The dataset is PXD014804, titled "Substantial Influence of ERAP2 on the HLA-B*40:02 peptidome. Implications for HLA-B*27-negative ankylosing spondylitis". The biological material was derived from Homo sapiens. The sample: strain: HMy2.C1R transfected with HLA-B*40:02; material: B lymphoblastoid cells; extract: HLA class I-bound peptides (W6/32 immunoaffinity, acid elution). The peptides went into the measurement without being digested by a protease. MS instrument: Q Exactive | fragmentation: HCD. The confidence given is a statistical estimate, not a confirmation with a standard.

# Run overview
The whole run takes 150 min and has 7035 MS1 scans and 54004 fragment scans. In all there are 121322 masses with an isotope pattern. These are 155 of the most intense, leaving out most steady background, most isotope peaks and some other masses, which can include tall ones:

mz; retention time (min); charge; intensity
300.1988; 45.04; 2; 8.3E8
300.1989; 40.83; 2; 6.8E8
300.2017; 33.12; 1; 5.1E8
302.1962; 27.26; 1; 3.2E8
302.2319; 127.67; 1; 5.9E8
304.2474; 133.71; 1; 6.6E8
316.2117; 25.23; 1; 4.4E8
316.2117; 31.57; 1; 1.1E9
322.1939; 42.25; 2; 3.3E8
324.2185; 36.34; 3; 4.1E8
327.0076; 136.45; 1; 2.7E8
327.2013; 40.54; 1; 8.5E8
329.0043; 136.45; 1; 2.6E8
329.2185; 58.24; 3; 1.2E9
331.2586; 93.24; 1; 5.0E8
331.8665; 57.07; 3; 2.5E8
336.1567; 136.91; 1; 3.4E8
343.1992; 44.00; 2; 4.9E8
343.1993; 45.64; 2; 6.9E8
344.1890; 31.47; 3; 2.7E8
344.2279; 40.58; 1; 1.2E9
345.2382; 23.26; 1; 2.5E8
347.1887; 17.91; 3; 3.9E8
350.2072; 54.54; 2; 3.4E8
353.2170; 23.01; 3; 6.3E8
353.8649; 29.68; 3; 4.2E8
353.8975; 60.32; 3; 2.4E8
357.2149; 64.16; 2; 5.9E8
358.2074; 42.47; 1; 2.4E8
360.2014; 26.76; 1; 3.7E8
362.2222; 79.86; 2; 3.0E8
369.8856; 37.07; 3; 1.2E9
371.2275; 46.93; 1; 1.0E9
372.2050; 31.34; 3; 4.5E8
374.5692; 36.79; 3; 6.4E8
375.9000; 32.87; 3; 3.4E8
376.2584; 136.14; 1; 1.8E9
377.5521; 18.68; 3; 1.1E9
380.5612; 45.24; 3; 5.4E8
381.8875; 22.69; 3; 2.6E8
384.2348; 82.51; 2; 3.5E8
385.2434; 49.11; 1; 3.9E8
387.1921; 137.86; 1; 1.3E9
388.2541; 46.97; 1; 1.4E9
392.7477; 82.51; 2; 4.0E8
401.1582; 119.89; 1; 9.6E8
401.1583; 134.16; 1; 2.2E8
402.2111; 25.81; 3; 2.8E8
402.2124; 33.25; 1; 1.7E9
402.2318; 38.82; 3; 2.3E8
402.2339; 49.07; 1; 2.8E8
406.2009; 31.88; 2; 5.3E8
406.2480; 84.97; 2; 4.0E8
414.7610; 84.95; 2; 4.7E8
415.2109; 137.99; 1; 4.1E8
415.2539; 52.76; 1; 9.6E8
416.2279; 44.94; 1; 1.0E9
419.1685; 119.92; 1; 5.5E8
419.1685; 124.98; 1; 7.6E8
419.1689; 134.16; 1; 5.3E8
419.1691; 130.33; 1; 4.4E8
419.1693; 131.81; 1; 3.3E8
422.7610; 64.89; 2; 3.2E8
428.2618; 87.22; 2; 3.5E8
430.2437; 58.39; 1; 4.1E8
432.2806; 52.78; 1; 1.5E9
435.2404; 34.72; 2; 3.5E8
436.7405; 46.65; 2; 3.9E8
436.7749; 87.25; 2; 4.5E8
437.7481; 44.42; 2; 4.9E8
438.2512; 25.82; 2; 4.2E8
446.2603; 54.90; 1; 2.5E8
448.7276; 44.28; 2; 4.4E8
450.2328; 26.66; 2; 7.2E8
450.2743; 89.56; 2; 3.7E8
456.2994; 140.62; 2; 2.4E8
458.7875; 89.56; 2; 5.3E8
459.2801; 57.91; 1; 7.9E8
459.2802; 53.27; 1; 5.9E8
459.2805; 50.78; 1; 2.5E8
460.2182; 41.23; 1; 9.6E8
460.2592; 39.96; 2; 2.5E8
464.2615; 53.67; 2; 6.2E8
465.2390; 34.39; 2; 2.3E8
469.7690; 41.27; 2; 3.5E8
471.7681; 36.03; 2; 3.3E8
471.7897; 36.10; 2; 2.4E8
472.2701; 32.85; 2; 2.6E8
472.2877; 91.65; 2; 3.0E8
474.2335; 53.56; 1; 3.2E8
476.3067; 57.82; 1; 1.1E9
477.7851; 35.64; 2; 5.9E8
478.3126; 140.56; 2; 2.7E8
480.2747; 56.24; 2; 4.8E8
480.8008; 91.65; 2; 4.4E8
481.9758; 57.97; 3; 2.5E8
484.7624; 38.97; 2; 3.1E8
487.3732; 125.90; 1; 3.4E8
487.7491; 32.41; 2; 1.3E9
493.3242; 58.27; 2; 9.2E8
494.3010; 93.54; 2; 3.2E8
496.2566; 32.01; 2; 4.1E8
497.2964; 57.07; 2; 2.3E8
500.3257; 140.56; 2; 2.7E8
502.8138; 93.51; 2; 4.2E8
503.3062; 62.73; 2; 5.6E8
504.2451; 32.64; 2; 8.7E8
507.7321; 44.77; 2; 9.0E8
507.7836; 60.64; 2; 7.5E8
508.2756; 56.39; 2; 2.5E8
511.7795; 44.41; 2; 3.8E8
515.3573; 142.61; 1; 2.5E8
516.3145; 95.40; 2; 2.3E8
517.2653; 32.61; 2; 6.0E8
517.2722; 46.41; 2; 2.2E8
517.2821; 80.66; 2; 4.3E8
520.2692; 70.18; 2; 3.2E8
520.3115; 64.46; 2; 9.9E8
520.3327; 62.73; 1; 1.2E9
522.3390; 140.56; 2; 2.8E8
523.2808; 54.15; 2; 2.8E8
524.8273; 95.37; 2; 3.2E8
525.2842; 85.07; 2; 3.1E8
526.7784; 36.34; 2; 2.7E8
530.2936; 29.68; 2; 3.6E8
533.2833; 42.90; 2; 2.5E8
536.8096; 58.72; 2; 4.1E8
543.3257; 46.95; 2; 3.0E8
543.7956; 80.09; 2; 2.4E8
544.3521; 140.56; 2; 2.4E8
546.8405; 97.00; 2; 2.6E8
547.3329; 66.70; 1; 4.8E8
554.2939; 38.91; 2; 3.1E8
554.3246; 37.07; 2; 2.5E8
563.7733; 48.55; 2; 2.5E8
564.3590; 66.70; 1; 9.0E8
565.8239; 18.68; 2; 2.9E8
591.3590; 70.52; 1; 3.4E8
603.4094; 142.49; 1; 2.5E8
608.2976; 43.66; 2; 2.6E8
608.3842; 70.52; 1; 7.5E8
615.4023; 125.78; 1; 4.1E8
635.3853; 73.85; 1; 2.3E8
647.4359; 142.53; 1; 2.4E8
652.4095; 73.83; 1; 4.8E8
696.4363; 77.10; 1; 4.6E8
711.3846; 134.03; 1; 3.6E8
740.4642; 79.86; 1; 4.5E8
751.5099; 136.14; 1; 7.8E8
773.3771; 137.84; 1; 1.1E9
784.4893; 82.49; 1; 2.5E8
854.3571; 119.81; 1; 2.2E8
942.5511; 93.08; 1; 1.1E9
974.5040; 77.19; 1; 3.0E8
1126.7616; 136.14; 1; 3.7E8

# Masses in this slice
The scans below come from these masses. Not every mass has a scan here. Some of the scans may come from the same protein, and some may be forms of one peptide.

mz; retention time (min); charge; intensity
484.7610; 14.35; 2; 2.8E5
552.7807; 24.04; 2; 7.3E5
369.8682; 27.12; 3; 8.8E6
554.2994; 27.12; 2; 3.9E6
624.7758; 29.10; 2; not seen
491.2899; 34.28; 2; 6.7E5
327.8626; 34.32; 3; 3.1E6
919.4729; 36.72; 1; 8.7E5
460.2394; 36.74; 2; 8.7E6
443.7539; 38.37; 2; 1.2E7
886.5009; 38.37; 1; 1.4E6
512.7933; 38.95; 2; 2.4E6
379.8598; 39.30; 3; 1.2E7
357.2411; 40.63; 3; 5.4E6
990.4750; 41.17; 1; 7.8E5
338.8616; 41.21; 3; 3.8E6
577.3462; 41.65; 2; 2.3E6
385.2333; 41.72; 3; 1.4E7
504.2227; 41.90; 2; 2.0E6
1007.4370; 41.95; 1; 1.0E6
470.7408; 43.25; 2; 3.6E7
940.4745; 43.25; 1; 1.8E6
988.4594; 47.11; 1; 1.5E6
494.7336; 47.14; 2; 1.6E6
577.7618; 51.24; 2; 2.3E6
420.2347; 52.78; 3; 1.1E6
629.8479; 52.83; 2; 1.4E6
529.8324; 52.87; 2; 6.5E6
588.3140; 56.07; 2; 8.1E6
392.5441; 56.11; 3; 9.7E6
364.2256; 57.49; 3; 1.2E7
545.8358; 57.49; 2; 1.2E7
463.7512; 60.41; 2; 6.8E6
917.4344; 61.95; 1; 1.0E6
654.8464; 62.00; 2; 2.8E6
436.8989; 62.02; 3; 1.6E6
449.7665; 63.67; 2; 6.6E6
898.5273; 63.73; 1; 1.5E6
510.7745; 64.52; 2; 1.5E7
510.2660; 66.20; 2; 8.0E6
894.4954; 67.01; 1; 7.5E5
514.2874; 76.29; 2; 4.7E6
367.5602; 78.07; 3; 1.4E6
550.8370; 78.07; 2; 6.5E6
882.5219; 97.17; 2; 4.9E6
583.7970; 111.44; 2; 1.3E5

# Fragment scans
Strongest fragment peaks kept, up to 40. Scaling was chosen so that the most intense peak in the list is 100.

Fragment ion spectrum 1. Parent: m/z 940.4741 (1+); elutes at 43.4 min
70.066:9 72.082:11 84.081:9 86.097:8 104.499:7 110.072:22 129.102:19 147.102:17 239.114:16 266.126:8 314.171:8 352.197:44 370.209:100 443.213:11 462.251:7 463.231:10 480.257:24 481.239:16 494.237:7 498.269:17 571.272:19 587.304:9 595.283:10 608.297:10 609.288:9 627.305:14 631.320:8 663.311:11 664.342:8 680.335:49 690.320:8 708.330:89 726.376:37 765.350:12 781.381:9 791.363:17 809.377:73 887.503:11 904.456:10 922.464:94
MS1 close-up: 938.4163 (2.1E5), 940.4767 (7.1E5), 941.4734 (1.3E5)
Hits: {"VDVEQHTL": 0.99}
Source protein: G2/mitotic-specific cyclin-B2 (CCNB2, O95067) (or a close relative)
Peak labels: 370.21 (y3 +HTL), 498.27 (y4 +Q), 627.31 (y5 +E), 726.38 (y6 +V), 314.17 (b3 +VDV), 443.21 (b4 +E), 571.27 (b5 +Q), 708.33 (b6 +H), 809.38 (b7 +T), 352.20 (y3-H2O), 480.26 (y4-H2O), 481.24 (y4-NH3), 690.32 (b6-H2O), 791.36 (b7-H2O), 680.34 (a6), 781.38 (a7), 922.46 (precursor-H2O), 239.11 (int. HT), 266.13 (int. QH), 494.24 (int. VEQH), 72.08 (immonium V), 86.10 (immonium L/I), 110.07 (immonium H)

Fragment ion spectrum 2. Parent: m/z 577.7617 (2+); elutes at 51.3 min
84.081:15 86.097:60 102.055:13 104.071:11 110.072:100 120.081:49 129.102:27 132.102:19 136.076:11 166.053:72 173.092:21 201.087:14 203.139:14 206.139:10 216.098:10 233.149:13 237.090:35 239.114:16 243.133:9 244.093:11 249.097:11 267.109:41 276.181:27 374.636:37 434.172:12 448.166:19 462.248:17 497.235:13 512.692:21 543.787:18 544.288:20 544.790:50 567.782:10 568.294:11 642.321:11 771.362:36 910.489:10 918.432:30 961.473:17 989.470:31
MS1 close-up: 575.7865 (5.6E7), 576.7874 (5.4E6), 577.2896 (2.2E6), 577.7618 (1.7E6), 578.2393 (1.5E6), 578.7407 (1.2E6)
Hits: {"RENIEEFAM(ox)": 0.85, "none of these": 0.15}
Source protein: Armadillo repeat-containing protein 6 (ARMC6, Q6NXE6)
Peak labels: 166.05 (y1 +M(ox)), 237.09 (y2 +A), 642.32 (b5), 771.36 (b6 +E), 918.43 (b7 +F), 989.47 (b8 +A), 173.09 (y2-CH4SO), 961.47 (a8), 86.10 (immonium L/I), 102.06 (immonium E), 120.08 (immonium F)

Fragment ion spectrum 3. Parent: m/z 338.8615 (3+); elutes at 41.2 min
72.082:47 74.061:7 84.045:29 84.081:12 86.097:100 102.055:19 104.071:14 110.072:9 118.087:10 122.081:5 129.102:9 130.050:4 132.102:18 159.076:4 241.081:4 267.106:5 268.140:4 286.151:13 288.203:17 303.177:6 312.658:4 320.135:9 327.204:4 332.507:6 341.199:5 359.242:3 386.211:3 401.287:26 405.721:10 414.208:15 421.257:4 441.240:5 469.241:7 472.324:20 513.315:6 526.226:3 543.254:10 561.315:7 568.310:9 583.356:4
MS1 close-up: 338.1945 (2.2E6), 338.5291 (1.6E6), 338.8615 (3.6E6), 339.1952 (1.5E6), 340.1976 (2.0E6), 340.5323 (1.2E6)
Hits: {"REQEAIRL": 0.80, "EREQALRL": 0.20}
More than one peptide fits the precursor and some of the fragments.
Source protein: Muskelin (MKLN1, Q9UL63), if the peptide is right
Peak labels, taking the likeliest candidate: 132.10 (y1 +L), 288.20 (y2 +R), 401.29 (y3 +I), 472.32 (y4 +A), 286.15 (b2 +RE), 414.21 (b3 +Q), 543.25 (b4 +E), 583.36 (y5-H2O), 268.14 (b2-H2O), 526.23 (b4-NH3), 386.21 (a3), 84.05 (immonium E-H2O), 86.10 (immonium L/I), 102.06 (immonium E)

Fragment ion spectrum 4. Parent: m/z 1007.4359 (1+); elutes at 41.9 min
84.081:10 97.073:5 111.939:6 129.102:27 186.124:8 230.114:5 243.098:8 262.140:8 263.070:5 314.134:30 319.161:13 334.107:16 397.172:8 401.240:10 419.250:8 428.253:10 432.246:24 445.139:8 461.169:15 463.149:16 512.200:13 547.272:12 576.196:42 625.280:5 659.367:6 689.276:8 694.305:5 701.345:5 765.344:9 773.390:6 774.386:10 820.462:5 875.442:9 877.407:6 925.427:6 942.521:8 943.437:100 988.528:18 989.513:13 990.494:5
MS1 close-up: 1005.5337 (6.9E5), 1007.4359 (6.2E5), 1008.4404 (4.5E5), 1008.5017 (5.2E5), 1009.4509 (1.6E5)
Hits: {"(ac)-AEAM(ox)DLGKD": 0.99}
Source protein: Telomeric repeat-binding factor 2-interacting protein 1 (TERF2IP, Q9NYB0)
Peak labels: 262.14 (y2 +KD), 319.16 (y3 +G), 432.25 (y4 +L), 547.27 (y5 +D), 694.31 (y6 +M(ox)), 765.34 (y7 +A), 243.10 (b2 +(ac)-AE), 314.13 (b3 +A), 461.17 (b4 +M(ox)), 576.20 (b5 +D), 689.28 (b6 +L), 701.35 (y7-CH4SO), 397.17 (b4-CH4SO), 512.20 (b5-CH4SO), 625.28 (b6-CH4SO), 943.44 (precursor-CH4SO), 334.11 (int. AM(ox)D), 463.15 (int. EAM(ox)D), 84.08 (immonium K-NH3)

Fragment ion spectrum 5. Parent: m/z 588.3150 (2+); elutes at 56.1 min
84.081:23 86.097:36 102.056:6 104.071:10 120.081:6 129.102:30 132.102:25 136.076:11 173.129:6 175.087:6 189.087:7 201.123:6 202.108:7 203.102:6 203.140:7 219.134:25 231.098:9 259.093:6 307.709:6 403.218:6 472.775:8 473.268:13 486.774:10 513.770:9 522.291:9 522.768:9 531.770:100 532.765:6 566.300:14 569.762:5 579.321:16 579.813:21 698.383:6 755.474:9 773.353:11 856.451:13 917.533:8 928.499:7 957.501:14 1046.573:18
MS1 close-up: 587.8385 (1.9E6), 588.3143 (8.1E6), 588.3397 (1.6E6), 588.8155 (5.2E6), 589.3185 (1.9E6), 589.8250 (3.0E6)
Hits: {"LERGLESATSL": 0.90}
Source protein: Ribonuclease H2 subunit A (RNASEH2A, O75792)
Peak labels: 132.10 (y1 +L), 219.13 (y2 +S), 531.77 (y10²⁺), 698.38 (b6), 856.45 (b8 +SA), 957.50 (b9 +T), 522.77 (b10²⁺ +S), 201.12 (y2-H2O), 189.09 (int. TS), 86.10 (immonium L/I), 102.06 (immonium E)

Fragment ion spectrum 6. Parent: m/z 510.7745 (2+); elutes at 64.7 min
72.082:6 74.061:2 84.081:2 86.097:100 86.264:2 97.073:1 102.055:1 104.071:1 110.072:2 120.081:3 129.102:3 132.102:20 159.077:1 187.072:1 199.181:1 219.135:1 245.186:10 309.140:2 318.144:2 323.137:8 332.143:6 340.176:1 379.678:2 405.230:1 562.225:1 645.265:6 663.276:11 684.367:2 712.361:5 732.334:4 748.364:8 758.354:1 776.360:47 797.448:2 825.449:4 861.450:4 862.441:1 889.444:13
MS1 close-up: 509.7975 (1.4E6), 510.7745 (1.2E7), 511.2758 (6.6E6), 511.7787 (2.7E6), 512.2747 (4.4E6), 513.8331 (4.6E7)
Hits: {"REM(ox)ETLIL": 0.95}
Source protein: G2/mitotic-specific cyclin-B2 (CCNB2, O95067)
Peak labels: 132.10 (y1 +L), 245.19 (y2 +I), 562.23 (b4), 663.28 (b5 +T), 332.14 (b5²⁺), 776.36 (b6 +L), 889.44 (b7 +I), 645.27 (b5-H2O), 323.14 (b5-H2O²⁺), 712.36 (b6-CH4SO), 758.35 (b6-H2O), 379.68 (b6-H2O²⁺), 825.45 (b7-CH4SO), 748.36 (a6), 861.45 (a7), 74.06 (immonium T), 86.10 (immonium L/I), 102.06 (immonium E)

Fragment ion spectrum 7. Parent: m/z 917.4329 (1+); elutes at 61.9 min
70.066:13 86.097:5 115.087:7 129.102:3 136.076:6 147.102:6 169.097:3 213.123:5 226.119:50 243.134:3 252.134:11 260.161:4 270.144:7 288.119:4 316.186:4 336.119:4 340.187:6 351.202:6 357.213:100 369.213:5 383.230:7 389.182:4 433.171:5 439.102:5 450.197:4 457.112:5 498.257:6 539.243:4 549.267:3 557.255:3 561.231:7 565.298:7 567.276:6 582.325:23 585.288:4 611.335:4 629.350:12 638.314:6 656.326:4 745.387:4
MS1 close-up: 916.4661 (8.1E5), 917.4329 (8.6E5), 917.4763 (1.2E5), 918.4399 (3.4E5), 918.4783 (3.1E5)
Hits: {"GDYPQPQL": 0.99}
Source protein: Centromere protein N (CENPN, Q96H22)
Peak labels: 260.16 (y2 +QL), 357.21 (y3 +P), 582.33 (y5 +PQ), 745.39 (y6 +Y), 336.12 (b3 +GDY), 433.17 (b4 +P), 561.23 (b5 +Q), 565.30 (y5-NH3), 226.12 (int. PQ), 389.18 (int. YPQ), 70.07 (immonium P), 86.10 (immonium L/I), 136.08 (immonium Y)

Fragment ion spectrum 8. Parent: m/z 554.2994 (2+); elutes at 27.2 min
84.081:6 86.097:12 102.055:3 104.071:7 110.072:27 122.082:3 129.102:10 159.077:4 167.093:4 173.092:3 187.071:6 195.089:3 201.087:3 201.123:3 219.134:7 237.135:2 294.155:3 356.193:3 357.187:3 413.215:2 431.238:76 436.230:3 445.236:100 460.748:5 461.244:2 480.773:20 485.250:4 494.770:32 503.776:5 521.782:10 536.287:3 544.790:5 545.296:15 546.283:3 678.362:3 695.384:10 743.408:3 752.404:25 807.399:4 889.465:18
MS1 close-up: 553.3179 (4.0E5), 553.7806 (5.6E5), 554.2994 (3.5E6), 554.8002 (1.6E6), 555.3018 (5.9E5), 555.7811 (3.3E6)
Hits: {"AERQPLGHVT": 0.99}
Source protein: Nucleolar and spindle-associated protein 1 (NUSAP1, Q9BXS6)
Peak labels: 219.13 (y2 +VT), 356.19 (y3 +H), 413.22 (y4 +G), 201.09 (b2 +AE), 357.19 (b3 +R), 485.25 (b4 +Q), 695.38 (b6 +PL), 752.40 (b7 +G), 889.47 (b8 +H), 445.24 (b8²⁺), 494.77 (b9²⁺ +V), 102.06 (y1-H2O), 201.12 (y2-H2O), 678.36 (b6-NH3), 436.23 (b8-H2O²⁺), 173.09 (a2), 545.30 (precursor-H2O²⁺), 167.09 (int. GH-CO), 195.09 (int. GH), 237.14 (int. HV), 294.16 (int. GHV), 86.10 (immonium L/I), 110.07 (immonium H)

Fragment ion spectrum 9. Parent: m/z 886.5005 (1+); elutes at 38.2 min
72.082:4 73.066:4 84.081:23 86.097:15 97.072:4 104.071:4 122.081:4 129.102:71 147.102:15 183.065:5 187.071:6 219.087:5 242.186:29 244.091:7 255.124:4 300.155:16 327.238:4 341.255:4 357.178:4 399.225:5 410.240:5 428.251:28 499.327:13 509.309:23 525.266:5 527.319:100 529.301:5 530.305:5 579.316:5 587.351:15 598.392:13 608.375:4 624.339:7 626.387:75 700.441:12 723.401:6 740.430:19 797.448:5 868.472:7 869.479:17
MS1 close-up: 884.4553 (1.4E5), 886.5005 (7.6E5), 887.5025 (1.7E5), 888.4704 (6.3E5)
Hits: {"GELKVVNGA": 0.99}
Source protein: Splicing factor 3B subunit 1 (SF3B1, O75533)
Peak labels: 587.35 (y6), 700.44 (y7 +L), 187.07 (b2 +GE), 300.16 (b3 +L), 428.25 (b4 +K), 527.32 (b5 +V), 626.39 (b6 +V), 740.43 (b7 +N), 797.45 (b8 +G), 410.24 (b4-H2O), 509.31 (b5-H2O), 608.38 (b6-H2O), 723.40 (b7-NH3), 499.33 (a5), 598.39 (a6), 869.48 (precursor-NH3), 242.19 (int. LK), 327.24 (int. KVV), 341.26 (int. LKV), 72.08 (immonium V), 84.08 (immonium K-NH3), 86.10 (immonium L/I)

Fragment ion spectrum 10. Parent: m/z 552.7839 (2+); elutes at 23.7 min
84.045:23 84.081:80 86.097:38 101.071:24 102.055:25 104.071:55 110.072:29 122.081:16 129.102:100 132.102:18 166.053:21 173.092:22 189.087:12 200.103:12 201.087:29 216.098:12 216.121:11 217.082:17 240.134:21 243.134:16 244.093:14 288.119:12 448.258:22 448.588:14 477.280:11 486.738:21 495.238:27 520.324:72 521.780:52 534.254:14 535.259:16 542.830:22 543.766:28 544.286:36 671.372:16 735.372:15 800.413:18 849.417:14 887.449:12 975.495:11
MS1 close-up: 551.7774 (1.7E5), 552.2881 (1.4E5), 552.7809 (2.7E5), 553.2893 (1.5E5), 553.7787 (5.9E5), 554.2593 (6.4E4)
Hits: {"KELAAGTESQA": 0.90}
Source protein: Kinetochore-associated protein NSL1 homolog (NSL1, Q96IY1)
Peak labels: 671.37 (b7), 800.41 (b8 +E), 887.45 (b9 +S), 200.10 (y2-H2O), 201.09 (y2-NH3), 288.12 (y3-NH3), 240.13 (b2-H2O), 543.77 (precursor-H2O²⁺), 84.05 (immonium E-H2O), 84.08 (immonium K-NH3), 86.10 (immonium L/I), 101.07 (immonium Q), 102.06 (immonium E)

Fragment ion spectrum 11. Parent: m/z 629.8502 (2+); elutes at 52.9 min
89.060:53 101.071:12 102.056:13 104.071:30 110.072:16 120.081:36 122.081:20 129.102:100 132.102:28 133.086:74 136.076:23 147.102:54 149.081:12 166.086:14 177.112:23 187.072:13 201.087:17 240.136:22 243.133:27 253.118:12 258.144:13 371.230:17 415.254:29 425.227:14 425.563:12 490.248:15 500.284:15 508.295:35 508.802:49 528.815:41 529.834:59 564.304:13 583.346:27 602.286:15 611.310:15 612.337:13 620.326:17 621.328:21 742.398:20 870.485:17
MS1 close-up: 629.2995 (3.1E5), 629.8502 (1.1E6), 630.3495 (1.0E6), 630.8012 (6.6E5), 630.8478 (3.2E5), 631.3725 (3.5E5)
Hits: {"KEIEELKQEL": 0.99}
Source protein: Aminoacyl tRNA synthase complex-interacting multifunctional protein 1 (AIMP1, Q12904)
Peak labels: 132.10 (y1 +L), 258.14 (b2 +KE), 371.23 (b3 +I), 742.40 (b6 +EEL), 870.49 (b7 +K), 564.30 (b9²⁺ +QE), 243.13 (y2-H2O), 240.14 (b2-H2O), 611.31 (b5-H2O), 621.33 (precursor-NH3²⁺), 101.07 (immonium Q), 102.06 (immonium E)

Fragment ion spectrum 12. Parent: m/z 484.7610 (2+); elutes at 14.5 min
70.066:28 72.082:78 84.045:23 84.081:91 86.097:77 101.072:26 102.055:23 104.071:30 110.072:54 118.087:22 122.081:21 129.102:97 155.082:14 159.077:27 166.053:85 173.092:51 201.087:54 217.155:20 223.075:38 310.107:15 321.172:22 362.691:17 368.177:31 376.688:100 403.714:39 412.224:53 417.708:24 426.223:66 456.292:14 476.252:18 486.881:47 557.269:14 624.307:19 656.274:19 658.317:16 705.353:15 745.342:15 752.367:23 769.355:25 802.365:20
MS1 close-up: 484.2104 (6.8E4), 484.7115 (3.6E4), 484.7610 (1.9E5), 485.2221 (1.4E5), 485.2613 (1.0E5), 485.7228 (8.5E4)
Hits: {"KETHQQVV": 0.90}
Source protein: Na(+)/H(+) exchange regulatory cofactor NHE-RF1 (NHERF1, O14745)
Peak labels: 118.09 (y1 +V), 217.16 (y2 +V), 624.31 (b5), 752.37 (b6 +Q), 376.69 (b6²⁺), 426.22 (b7²⁺ +V), 368.18 (b6-NH3²⁺), 417.71 (b7-NH3²⁺), 476.25 (precursor-NH3²⁺), 72.08 (immonium V), 84.05 (immonium E-H2O), 84.08 (immonium K-NH3), 101.07 (immonium Q), 102.06 (immonium E), 110.07 (immonium H)

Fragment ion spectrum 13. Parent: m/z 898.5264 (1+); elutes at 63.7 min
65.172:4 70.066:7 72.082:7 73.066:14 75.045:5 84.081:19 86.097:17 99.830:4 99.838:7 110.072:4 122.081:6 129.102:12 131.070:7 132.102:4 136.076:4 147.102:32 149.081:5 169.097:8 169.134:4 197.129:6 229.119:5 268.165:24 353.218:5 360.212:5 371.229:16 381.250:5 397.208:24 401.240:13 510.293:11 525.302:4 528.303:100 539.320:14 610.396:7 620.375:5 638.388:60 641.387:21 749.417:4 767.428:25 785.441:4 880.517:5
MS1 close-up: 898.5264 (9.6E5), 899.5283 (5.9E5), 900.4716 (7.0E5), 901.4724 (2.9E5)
Hits: {"KELPAVEL": 0.99}
Source protein: Ubiquitin carboxyl-terminal hydrolase 3 (USP3, Q9Y6I4)
Peak labels: 132.10 (y1 +L), 360.21 (y3 +VE), 528.30 (y5 +PA), 641.39 (y6 +L), 371.23 (b3 +KEL), 539.32 (b5 +PA), 638.39 (b6 +V), 767.43 (b7 +E), 510.29 (y5-H2O), 620.38 (b6-H2O), 749.42 (b7-H2O), 610.40 (a6), 880.52 (precursor-H2O), 169.10 (int. PA), 229.12 (int. VE), 268.17 (int. PAV), 381.25 (int. LPAV), 397.21 (int. PAVE), 70.07 (immonium P), 72.08 (immonium V), 84.08 (immonium K-NH3), 86.10 (immonium L/I)

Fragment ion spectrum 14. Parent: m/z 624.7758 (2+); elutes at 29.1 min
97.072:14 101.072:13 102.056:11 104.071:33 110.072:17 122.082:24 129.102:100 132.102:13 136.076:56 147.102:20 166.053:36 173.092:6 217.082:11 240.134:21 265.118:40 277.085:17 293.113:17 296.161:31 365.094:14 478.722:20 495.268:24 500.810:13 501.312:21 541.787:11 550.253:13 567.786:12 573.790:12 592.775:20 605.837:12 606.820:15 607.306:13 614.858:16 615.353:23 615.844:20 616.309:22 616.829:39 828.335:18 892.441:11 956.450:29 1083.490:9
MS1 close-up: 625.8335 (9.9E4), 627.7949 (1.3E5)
Hits: {"YEKEKFEEM(ox)": 0.99}
Source protein: T-complex protein 1 subunit epsilon (CCT5, P48643)
Peak labels: 166.05 (y1 +M(ox)), 828.34 (y6), 956.45 (y7 +K), 478.72 (y7²⁺), 293.11 (b2 +YE), 550.25 (b4 +KE), 1083.49 (b8), 277.09 (y2-H2O), 892.44 (y7-CH4SO), 265.12 (a2), 592.78 (precursor-CH4SO²⁺), 102.06 (immonium E), 136.08 (immonium Y)

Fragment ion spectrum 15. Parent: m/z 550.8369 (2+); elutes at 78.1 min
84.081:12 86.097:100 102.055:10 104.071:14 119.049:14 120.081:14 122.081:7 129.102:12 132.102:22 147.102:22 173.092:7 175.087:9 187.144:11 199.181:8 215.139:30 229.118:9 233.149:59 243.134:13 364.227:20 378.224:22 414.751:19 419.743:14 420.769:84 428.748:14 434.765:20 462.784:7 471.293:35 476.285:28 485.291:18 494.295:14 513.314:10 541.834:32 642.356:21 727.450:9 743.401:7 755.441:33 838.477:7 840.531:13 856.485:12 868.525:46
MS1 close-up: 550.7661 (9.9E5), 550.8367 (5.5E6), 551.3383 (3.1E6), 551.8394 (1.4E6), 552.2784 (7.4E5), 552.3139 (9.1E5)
Hits: {"RDLKEILTL": 0.90}
Source protein: DCC-interacting protein 13-alpha (APPL1, Q9UKG1)
Peak labels: 132.10 (y1 +L), 233.15 (y2 +T), 513.31 (b4), 642.36 (b5 +E), 755.44 (b6 +I), 378.22 (b6²⁺), 868.53 (b7 +L), 434.77 (b7²⁺), 485.29 (b8²⁺ +T), 215.14 (y2-H2O), 476.29 (b8-H2O²⁺), 727.45 (a6), 840.53 (a7), 541.83 (precursor-H2O²⁺), 229.12 (int. DL), 243.13 (int. EI), 84.08 (immonium K-NH3), 86.10 (immonium L/I), 102.06 (immonium E)

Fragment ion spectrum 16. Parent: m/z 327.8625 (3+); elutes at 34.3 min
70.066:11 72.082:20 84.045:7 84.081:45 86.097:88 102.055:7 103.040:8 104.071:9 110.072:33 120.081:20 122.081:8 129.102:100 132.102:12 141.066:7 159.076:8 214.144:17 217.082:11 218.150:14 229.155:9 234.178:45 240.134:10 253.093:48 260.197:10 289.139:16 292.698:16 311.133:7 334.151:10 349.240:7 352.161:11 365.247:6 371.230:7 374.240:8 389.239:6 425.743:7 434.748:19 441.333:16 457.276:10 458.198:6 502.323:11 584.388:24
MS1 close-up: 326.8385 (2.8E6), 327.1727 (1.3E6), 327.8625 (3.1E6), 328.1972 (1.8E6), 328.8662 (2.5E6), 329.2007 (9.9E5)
Hits: {"HDVKLEKL": 0.99}
Source protein: Centrosome-associated protein 350 (CEP350, Q5VT06)
Peak labels: 132.10 (y1 +L), 260.20 (y2 +K), 389.24 (y3 +E), 502.32 (y4 +L), 365.25 (y6²⁺ +VK), 253.09 (b2 +HD), 352.16 (b3 +V), 425.74 (b7²⁺), 371.23 (y3-H2O), 334.15 (b3-H2O), 72.08 (immonium V), 84.05 (immonium E-H2O), 84.08 (immonium K-NH3), 86.10 (immonium L/I), 102.06 (immonium E), 110.07 (immonium H)

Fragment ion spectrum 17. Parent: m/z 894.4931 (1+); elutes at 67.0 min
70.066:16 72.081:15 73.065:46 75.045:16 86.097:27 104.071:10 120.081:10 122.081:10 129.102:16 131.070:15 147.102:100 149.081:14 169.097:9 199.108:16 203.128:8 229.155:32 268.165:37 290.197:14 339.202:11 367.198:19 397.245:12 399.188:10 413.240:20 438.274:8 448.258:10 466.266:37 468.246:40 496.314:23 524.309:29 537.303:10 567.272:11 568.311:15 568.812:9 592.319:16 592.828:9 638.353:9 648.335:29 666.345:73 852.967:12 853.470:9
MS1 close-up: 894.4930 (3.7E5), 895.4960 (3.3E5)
Hits: {"AEPTPAVPL": 0.90, "TPPGLAEPL": 0.05}
More than one peptide fits the precursor and some of the fragments.
Source protein: DNA-binding protein REPIN1 (REPIN1, Q9BWE0)
Peak labels, taking the likeliest candidate: 229.16 (y2 +PL), 496.31 (y5 +PAV), 399.19 (b4), 567.27 (b6 +PA), 666.35 (b7 +V), 648.34 (b7-H2O), 638.35 (a7), 268.17 (int. PAV), 367.20 (int. PTPA), 466.27 (int. PTPAV), 70.07 (immonium P), 72.08 (immonium V), 86.10 (immonium L/I)

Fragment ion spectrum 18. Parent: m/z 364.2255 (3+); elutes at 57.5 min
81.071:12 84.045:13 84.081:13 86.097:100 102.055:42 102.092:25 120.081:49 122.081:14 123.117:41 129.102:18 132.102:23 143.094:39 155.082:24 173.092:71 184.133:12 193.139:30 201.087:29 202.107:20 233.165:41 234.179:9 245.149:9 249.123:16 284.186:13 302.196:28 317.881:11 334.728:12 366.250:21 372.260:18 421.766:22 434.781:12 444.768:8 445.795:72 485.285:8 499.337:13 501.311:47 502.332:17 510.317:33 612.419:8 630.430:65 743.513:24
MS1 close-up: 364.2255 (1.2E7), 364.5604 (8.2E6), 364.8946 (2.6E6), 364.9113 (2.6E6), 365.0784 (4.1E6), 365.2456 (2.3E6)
Hits: {"AEFIKRTIL": 0.99}
Source protein: Centromere protein N (CENPN, Q96H22)
Peak labels: 132.10 (y1 +L), 502.33 (y4 +RTI), 630.43 (y5 +K), 743.51 (y6 +I), 372.26 (y6²⁺), 445.80 (y7²⁺ +F), 510.32 (y8²⁺ +E), 201.09 (b2 +AE), 612.42 (y5-H2O), 501.31 (y8-H2O²⁺), 173.09 (a2), 499.34 (int. IKRT), 84.05 (immonium E-H2O), 84.08 (immonium K-NH3), 86.10 (immonium L/I), 102.06 (immonium E), 120.08 (immonium F)

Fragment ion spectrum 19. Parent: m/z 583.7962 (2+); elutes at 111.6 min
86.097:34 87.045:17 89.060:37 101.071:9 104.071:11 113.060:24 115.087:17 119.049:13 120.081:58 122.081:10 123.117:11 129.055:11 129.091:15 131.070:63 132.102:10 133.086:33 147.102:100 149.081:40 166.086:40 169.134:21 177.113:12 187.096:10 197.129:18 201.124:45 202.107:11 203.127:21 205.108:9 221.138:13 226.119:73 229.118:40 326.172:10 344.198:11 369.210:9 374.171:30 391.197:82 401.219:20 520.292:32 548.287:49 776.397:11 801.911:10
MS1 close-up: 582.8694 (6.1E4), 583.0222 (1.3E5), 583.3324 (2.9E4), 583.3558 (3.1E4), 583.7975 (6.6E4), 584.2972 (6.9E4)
Hits: {"VEPVFGFPQF": 0.90}
Source protein: Ribonuclease H2 subunit A (RNASEH2A, O75792)
Peak labels: 166.09 (y1 +F), 391.20 (y3 +PQ), 229.12 (b2 +VE), 326.17 (b3 +P), 776.40 (b7), 374.17 (y3-NH3), 201.12 (a2), 344.20 (int. PVF), 401.22 (int. PVFG), 548.29 (int. PVFGF), 101.07 (immonium Q), 120.08 (immonium F)

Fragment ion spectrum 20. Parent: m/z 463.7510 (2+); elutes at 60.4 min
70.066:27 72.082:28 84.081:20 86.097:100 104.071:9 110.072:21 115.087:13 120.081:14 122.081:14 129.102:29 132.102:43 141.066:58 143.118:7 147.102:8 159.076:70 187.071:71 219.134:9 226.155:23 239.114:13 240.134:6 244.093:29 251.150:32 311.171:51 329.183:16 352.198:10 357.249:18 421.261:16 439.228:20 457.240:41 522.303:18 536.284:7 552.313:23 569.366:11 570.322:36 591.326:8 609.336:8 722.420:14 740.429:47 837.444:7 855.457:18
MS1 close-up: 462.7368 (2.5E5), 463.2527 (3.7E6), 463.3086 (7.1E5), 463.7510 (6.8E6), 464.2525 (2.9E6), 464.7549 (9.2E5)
Hits: {"ADGLIHTSL": 0.99}
Source protein: Phosphatidylinositol-3,5-bisphosphate 3-phosphatase MTMR14 (MTMR14, Q8NCE2)
Peak labels: 132.10 (y1 +L), 219.13 (y2 +S), 457.24 (y4 +HT), 570.32 (y5 +I), 740.43 (y7 +GL), 855.46 (y8 +D), 187.07 (b2 +AD), 244.09 (b3 +G), 439.23 (y4-H2O), 552.31 (y5-H2O), 722.42 (y7-H2O), 837.44 (y8-H2O), 159.08 (a2), 239.11 (int. HT), 251.15 (int. IH), 352.20 (int. IHT), 86.10 (immonium L/I), 110.07 (immonium H)

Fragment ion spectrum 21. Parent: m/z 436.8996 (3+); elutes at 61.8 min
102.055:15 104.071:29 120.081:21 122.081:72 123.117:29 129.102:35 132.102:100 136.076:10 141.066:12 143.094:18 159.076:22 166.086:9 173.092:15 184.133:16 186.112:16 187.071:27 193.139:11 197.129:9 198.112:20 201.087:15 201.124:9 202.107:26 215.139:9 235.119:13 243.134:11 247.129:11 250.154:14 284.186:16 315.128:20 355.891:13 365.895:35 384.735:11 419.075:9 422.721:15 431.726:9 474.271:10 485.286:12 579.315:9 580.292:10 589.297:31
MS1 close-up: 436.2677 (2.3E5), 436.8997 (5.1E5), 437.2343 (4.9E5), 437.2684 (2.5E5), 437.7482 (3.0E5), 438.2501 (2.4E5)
Hits: {"REM(ox)TSKLLSDL": 0.90}
Source protein: Programmed cell death protein 4 (PDCD4, Q53EL6)
Peak labels: 132.10 (y1 +L), 247.13 (y2 +D), 431.73 (b7²⁺), 589.30 (b10²⁺ +LSD), 422.72 (b7-H2O²⁺), 580.29 (b10-H2O²⁺), 102.06 (immonium E)

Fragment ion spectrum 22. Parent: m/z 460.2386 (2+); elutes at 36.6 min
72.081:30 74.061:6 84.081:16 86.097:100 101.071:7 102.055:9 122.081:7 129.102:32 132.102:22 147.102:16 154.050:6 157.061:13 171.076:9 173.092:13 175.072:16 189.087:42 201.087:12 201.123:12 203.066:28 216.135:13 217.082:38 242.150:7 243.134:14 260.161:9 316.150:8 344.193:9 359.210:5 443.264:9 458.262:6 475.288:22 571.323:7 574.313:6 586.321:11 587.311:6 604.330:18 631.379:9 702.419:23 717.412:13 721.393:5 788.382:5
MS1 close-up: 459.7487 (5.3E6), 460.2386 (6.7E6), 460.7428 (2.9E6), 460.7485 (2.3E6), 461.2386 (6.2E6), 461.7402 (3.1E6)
Hits: {"SDLESKQL": 0.99}
Source protein: Choline kinase alpha (CHKA, P35790)
Peak labels: 132.10 (y1 +L), 260.16 (y2 +Q), 475.29 (y4 +SK), 604.33 (y5 +E), 717.41 (y6 +L), 359.21 (y6²⁺), 203.07 (b2 +SD), 316.15 (b3 +L), 788.38 (b7), 242.15 (y2-H2O), 243.13 (y2-NH3), 458.26 (y4-NH3), 586.32 (y5-H2O), 175.07 (a2), 189.09 (int. ES-CO), 216.14 (int. SK), 217.08 (int. ES), 344.19 (int. SKQ), 84.08 (immonium K-NH3), 86.10 (immonium L/I), 101.07 (immonium Q), 102.06 (immonium E)

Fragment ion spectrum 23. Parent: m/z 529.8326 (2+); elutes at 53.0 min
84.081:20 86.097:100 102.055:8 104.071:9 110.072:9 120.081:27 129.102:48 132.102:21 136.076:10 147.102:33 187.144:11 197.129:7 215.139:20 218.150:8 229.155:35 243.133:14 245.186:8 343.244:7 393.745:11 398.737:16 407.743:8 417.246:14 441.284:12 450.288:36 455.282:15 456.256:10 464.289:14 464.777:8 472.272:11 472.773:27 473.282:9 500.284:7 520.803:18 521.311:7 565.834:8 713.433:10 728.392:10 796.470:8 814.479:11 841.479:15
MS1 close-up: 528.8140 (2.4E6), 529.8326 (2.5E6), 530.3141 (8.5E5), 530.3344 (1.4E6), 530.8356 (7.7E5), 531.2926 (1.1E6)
Hits: {"REVKSITII": 0.85, "none of these": 0.15}
Source protein: Apoptosis-inducing factor 1, mitochondrial (AIFM1, O95831)
Peak labels: 132.10 (y1 +I), 245.19 (y2 +I), 713.43 (b6), 814.48 (b7 +T), 407.74 (b7²⁺), 464.29 (b8²⁺ +I), 796.47 (b7-H2O), 398.74 (b7-H2O²⁺), 455.28 (b8-H2O²⁺), 84.08 (immonium K-NH3), 86.10 (immonium L/I), 102.06 (immonium E)

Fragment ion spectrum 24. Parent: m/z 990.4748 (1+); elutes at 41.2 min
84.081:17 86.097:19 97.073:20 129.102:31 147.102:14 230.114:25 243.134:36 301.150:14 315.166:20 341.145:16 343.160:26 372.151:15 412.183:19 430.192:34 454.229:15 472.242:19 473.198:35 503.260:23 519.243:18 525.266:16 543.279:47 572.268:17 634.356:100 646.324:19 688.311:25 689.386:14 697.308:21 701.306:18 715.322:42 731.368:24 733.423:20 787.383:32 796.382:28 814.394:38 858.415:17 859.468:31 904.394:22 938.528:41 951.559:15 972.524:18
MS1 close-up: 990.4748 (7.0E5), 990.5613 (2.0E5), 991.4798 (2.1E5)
Hits: {"IETQAGDVSA": 0.99}
Source protein: ATP synthase F(1) complex subunit alpha, mitochondrial (ATP5F1A, P25705)
Peak labels: 519.24 (y6), 243.13 (b2 +IE), 472.24 (b4 +TQ), 543.28 (b5 +A), 715.32 (b7 +GD), 814.39 (b8 +V), 430.19 (y5-H2O), 525.27 (b5-H2O), 697.31 (b7-H2O), 796.38 (b8-H2O), 301.15 (int. TQA), 343.16 (int. AGDV), 372.15 (int. QAGD), 86.10 (immonium L/I)
Probably co-isolated: KEVPNYKL (1+), giving 634.36 (y5), 731.37 (b6), 733.42 (y6), 859.47 (b7)

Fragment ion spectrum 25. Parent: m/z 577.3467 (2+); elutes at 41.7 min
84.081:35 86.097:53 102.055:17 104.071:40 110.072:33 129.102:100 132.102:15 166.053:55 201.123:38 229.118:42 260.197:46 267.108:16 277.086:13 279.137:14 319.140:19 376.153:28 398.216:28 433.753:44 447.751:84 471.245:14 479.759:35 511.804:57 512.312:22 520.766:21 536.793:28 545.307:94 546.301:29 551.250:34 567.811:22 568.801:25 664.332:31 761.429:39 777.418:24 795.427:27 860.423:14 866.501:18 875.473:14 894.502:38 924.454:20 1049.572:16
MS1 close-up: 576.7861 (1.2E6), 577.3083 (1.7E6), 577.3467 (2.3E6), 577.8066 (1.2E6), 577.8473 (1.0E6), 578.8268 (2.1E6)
Hits: {"REKFPHVKL": 0.90}
Source protein: CDK5 and ABL1 enzyme substrate 2 (CABLES2, Q9BTV7)
Peak labels: 132.10 (y1 +L), 260.20 (y2 +K), 795.43 (b6), 398.22 (b6²⁺), 894.50 (b7 +V), 447.75 (b7²⁺), 511.80 (b8²⁺ +K), 777.42 (b6-H2O), 866.50 (a7), 84.08 (immonium K-NH3), 86.10 (immonium L/I), 102.06 (immonium E), 110.07 (immonium H)

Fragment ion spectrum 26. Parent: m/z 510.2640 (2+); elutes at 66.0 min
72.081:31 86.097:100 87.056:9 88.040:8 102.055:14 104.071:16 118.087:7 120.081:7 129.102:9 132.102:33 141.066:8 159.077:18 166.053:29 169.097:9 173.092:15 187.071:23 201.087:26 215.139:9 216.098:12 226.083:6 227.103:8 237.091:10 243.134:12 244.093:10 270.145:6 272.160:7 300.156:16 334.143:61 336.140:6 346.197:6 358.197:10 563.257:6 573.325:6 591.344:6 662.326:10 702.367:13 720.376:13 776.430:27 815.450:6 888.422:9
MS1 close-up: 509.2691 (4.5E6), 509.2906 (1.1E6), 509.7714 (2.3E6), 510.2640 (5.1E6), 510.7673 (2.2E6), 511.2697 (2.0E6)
Hits: {"NEYRVPEL": 0.98}
Source protein: Splicing factor 3B subunit 1 (SF3B1, O75533)
Peak labels: 132.10 (y1 +L), 358.20 (y3 +PE), 776.43 (y6 +YRV), 244.09 (b2 +NE), 563.26 (b4 +YR), 662.33 (b5 +V), 888.42 (b7 +PE), 243.13 (y2-H2O), 226.08 (b2-H2O), 87.06 (a1), 216.10 (a2), 227.10 (int. PE), 72.08 (immonium V), 86.10 (immonium L/I), 102.06 (immonium E)

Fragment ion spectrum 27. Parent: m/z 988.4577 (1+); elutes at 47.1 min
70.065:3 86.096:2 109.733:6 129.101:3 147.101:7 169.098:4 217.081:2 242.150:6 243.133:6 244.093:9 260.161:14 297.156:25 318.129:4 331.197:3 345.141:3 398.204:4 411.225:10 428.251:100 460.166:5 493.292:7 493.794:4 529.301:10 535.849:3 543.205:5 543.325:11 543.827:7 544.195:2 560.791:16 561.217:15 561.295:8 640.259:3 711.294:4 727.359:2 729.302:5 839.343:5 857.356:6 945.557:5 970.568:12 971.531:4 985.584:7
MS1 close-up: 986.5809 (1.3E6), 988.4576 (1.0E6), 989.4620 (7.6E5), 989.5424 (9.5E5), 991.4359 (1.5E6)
Hits: {"NETDTPAQL": 0.99}
Source protein: Small ubiquitin-related modifier 2 (SUMO2, P61956) (or a close relative)
Peak labels: 260.16 (y2 +QL), 331.20 (y3 +A), 428.25 (y4 +P), 529.30 (y5 +T), 244.09 (b2 +NE), 345.14 (b3 +T), 460.17 (b4 +D), 561.22 (b5 +T), 729.30 (b7 +PA), 857.36 (b8 +Q), 242.15 (y2-H2O), 411.23 (y4-NH3), 727.36 (y7-H2O), 543.21 (b5-H2O), 544.20 (b5-NH3), 640.26 (b6-H2O), 711.29 (b7-H2O), 839.34 (b8-H2O), 169.10 (int. PA), 217.08 (int. TD), 297.16 (int. PAQ), 318.13 (int. TDT), 398.20 (int. TPAQ), 70.07 (immonium P), 86.10 (immonium L/I)

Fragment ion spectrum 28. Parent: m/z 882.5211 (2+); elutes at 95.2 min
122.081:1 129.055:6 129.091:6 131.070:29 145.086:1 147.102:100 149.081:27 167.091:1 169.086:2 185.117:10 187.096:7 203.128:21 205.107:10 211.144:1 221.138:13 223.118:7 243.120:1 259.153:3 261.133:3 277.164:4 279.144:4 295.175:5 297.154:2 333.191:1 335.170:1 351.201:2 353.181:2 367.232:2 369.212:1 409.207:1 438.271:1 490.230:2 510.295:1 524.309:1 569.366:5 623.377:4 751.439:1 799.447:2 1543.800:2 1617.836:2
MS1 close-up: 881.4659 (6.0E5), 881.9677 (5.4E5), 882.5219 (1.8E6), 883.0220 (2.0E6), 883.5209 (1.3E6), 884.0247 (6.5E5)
Hits: none found

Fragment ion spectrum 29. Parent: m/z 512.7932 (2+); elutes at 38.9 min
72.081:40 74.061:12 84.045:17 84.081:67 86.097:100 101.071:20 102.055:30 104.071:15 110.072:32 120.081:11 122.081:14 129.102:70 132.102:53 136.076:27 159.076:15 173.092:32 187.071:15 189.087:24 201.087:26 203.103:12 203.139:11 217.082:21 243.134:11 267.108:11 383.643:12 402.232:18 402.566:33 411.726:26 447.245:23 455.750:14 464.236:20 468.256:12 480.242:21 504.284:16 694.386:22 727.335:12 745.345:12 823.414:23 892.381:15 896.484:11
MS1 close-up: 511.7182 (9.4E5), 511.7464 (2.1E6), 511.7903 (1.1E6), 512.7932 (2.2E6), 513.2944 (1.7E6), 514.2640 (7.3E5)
Hits: {"KDVTLHQAL": 0.99}
Source protein: Ran guanine nucleotide release factor (RANGRF, Q9HD47)
Peak labels: 132.10 (y1 +L), 203.14 (y2 +A), 468.26 (y4 +HQ), 896.48 (y8), 694.39 (b6), 411.73 (b7²⁺ +Q), 447.25 (b8²⁺ +A), 504.28 (precursor-NH3²⁺), 72.08 (immonium V), 74.06 (immonium T), 84.05 (immonium Q-NH3), 84.08 (immonium K-NH3), 86.10 (immonium L/I), 101.07 (immonium Q), 110.07 (immonium H)

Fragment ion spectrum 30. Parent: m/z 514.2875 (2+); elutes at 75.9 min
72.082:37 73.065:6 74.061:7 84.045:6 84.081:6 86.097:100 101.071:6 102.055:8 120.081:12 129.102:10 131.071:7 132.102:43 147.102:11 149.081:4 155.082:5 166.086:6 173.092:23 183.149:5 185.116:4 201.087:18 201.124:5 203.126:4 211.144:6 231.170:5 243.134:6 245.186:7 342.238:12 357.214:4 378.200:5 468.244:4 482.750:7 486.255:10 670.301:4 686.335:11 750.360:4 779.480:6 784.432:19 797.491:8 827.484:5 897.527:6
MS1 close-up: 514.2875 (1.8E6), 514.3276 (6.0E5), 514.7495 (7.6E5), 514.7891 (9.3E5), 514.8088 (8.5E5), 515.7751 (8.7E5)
Hits: {"AEEDKIPLL": 0.99}
Source protein: Ras-related protein Ral-B (RALB, P11234)
Peak labels: 132.10 (y1 +L), 245.19 (y2 +L), 342.24 (y3 +P), 827.48 (y7), 201.09 (b2 +AE), 686.34 (b6), 173.09 (a2), 183.15 (int. IP-CO), 211.14 (int. IP), 357.21 (int. DKI), 486.26 (int. EDKI), 84.05 (immonium E-H2O), 84.08 (immonium K-NH3), 86.10 (immonium L/I), 102.06 (immonium E)

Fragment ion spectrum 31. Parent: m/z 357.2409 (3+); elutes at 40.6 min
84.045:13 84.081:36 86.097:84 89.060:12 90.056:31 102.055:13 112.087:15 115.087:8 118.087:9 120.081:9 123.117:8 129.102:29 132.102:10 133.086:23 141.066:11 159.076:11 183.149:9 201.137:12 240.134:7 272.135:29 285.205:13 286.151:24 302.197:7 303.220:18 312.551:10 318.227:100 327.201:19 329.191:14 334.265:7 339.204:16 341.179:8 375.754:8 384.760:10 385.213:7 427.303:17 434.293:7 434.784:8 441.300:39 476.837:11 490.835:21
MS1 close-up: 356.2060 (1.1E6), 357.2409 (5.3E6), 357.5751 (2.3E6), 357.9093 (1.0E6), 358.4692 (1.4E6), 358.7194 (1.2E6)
Hits: {"RELKKLLVA": 0.95}
Source protein: Golgin-45 (BLZF1, Q9H2G9)
Peak labels: 90.06 (y1 +A), 286.15 (b2 +RE), 384.76 (b6²⁺), 441.30 (b7²⁺ +L), 490.84 (b8²⁺ +V), 375.75 (b6-H2O²⁺), 84.05 (immonium E-H2O), 84.08 (immonium K-NH3), 86.10 (immonium L/I), 102.06 (immonium E), 112.09 (immonium R-NH3)

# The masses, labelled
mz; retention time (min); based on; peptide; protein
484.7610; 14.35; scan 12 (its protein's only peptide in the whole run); KETHQQVV; NHERF1 (rests on one peptide)
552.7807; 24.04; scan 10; KELAAGTESQA; NSL1
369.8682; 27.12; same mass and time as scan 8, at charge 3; AERQPLGHVT; NUSAP1
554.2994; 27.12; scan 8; AERQPLGHVT; NUSAP1
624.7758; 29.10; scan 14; YEKEKFEEM(ox); CCT5
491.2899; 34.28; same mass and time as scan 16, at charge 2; HDVKLEKL; CEP350
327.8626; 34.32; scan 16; HDVKLEKL; CEP350
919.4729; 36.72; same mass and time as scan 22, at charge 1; SDLESKQL; CHKA
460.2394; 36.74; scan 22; SDLESKQL; CHKA
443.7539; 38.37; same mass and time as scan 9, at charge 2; GELKVVNGA; SF3B1
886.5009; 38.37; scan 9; GELKVVNGA; SF3B1
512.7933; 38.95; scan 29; KDVTLHQAL; RANGRF
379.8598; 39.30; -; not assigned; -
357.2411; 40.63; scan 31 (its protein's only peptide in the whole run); RELKKLLVA; BLZF1 (rests on one peptide)
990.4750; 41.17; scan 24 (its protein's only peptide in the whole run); IETQAGDVSA; ATP5F1A (rests on one peptide)
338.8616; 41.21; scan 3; REQEAIRL (uncertain); MKLN1, if the peptide is right
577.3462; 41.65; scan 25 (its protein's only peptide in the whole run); REKFPHVKL; CABLES2 (rests on one peptide)
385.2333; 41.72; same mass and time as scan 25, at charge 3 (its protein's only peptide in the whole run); REKFPHVKL; CABLES2 (rests on one peptide)
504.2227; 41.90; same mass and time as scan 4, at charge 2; (ac)-AEAM(ox)DLGKD; TERF2IP
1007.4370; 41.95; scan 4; (ac)-AEAM(ox)DLGKD; TERF2IP
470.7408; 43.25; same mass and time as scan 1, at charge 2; VDVEQHTL; CCNB2 (or a close relative)
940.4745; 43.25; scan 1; VDVEQHTL; CCNB2 (or a close relative)
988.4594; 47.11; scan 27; NETDTPAQL; SUMO2 (or a close relative)
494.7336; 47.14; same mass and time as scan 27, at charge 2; NETDTPAQL; SUMO2 (or a close relative)
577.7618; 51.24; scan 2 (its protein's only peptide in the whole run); RENIEEFAM(ox); ARMC6 (rests on one peptide)
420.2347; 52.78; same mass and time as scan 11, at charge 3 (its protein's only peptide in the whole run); KEIEELKQEL; AIMP1 (rests on one peptide)
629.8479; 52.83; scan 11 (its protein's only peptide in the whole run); KEIEELKQEL; AIMP1 (rests on one peptide)
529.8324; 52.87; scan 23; REVKSITII; AIFM1
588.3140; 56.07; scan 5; LERGLESATSL; RNASEH2A
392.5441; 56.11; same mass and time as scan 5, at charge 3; LERGLESATSL; RNASEH2A
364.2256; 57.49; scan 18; AEFIKRTIL; CENPN
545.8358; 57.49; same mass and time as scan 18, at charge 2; AEFIKRTIL; CENPN
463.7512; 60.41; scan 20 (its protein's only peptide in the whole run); ADGLIHTSL; MTMR14 (rests on one peptide)
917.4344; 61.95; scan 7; GDYPQPQL; CENPN
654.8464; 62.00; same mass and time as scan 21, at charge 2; REM(ox)TSKLLSDL; PDCD4
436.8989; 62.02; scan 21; REM(ox)TSKLLSDL; PDCD4
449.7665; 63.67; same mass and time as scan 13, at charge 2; KELPAVEL; USP3
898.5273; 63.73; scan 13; KELPAVEL; USP3
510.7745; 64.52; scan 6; REM(ox)ETLIL; CCNB2
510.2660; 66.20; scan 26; NEYRVPEL; SF3B1
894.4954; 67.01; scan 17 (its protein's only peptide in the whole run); AEPTPAVPL; REPIN1 (rests on one peptide)
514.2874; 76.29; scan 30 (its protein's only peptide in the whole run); AEEDKIPLL; RALB (rests on one peptide)
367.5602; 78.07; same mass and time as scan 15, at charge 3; RDLKEILTL; APPL1
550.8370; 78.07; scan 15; RDLKEILTL; APPL1
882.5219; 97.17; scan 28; not assigned; -
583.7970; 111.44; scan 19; VEPVFGFPQF; RNASEH2A

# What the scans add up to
- Scans 1 and 6: 2 peptides of G2/mitotic-specific cyclin-B2 (CCNB2, O95067). These scans cover residues 247-254 and 279-286 of its 398 residues. 1 of the peptides could also come from a close relative.
- Scans 5 and 19: 2 peptides of Ribonuclease H2 subunit A (RNASEH2A, O75792). These scans cover residues 224-233 and 289-299 of its 299 residues.
- Scans 7 and 18: 2 peptides of Centromere protein N (CENPN, Q96H22). These scans cover residues 6-14 and 257-264 of its 339 residues.
- Scans 9 and 26: 2 peptides of Splicing factor 3B subunit 1 (SF3B1, O75533). These scans cover residues 179-187 and 1134-1141 of its 1304 residues.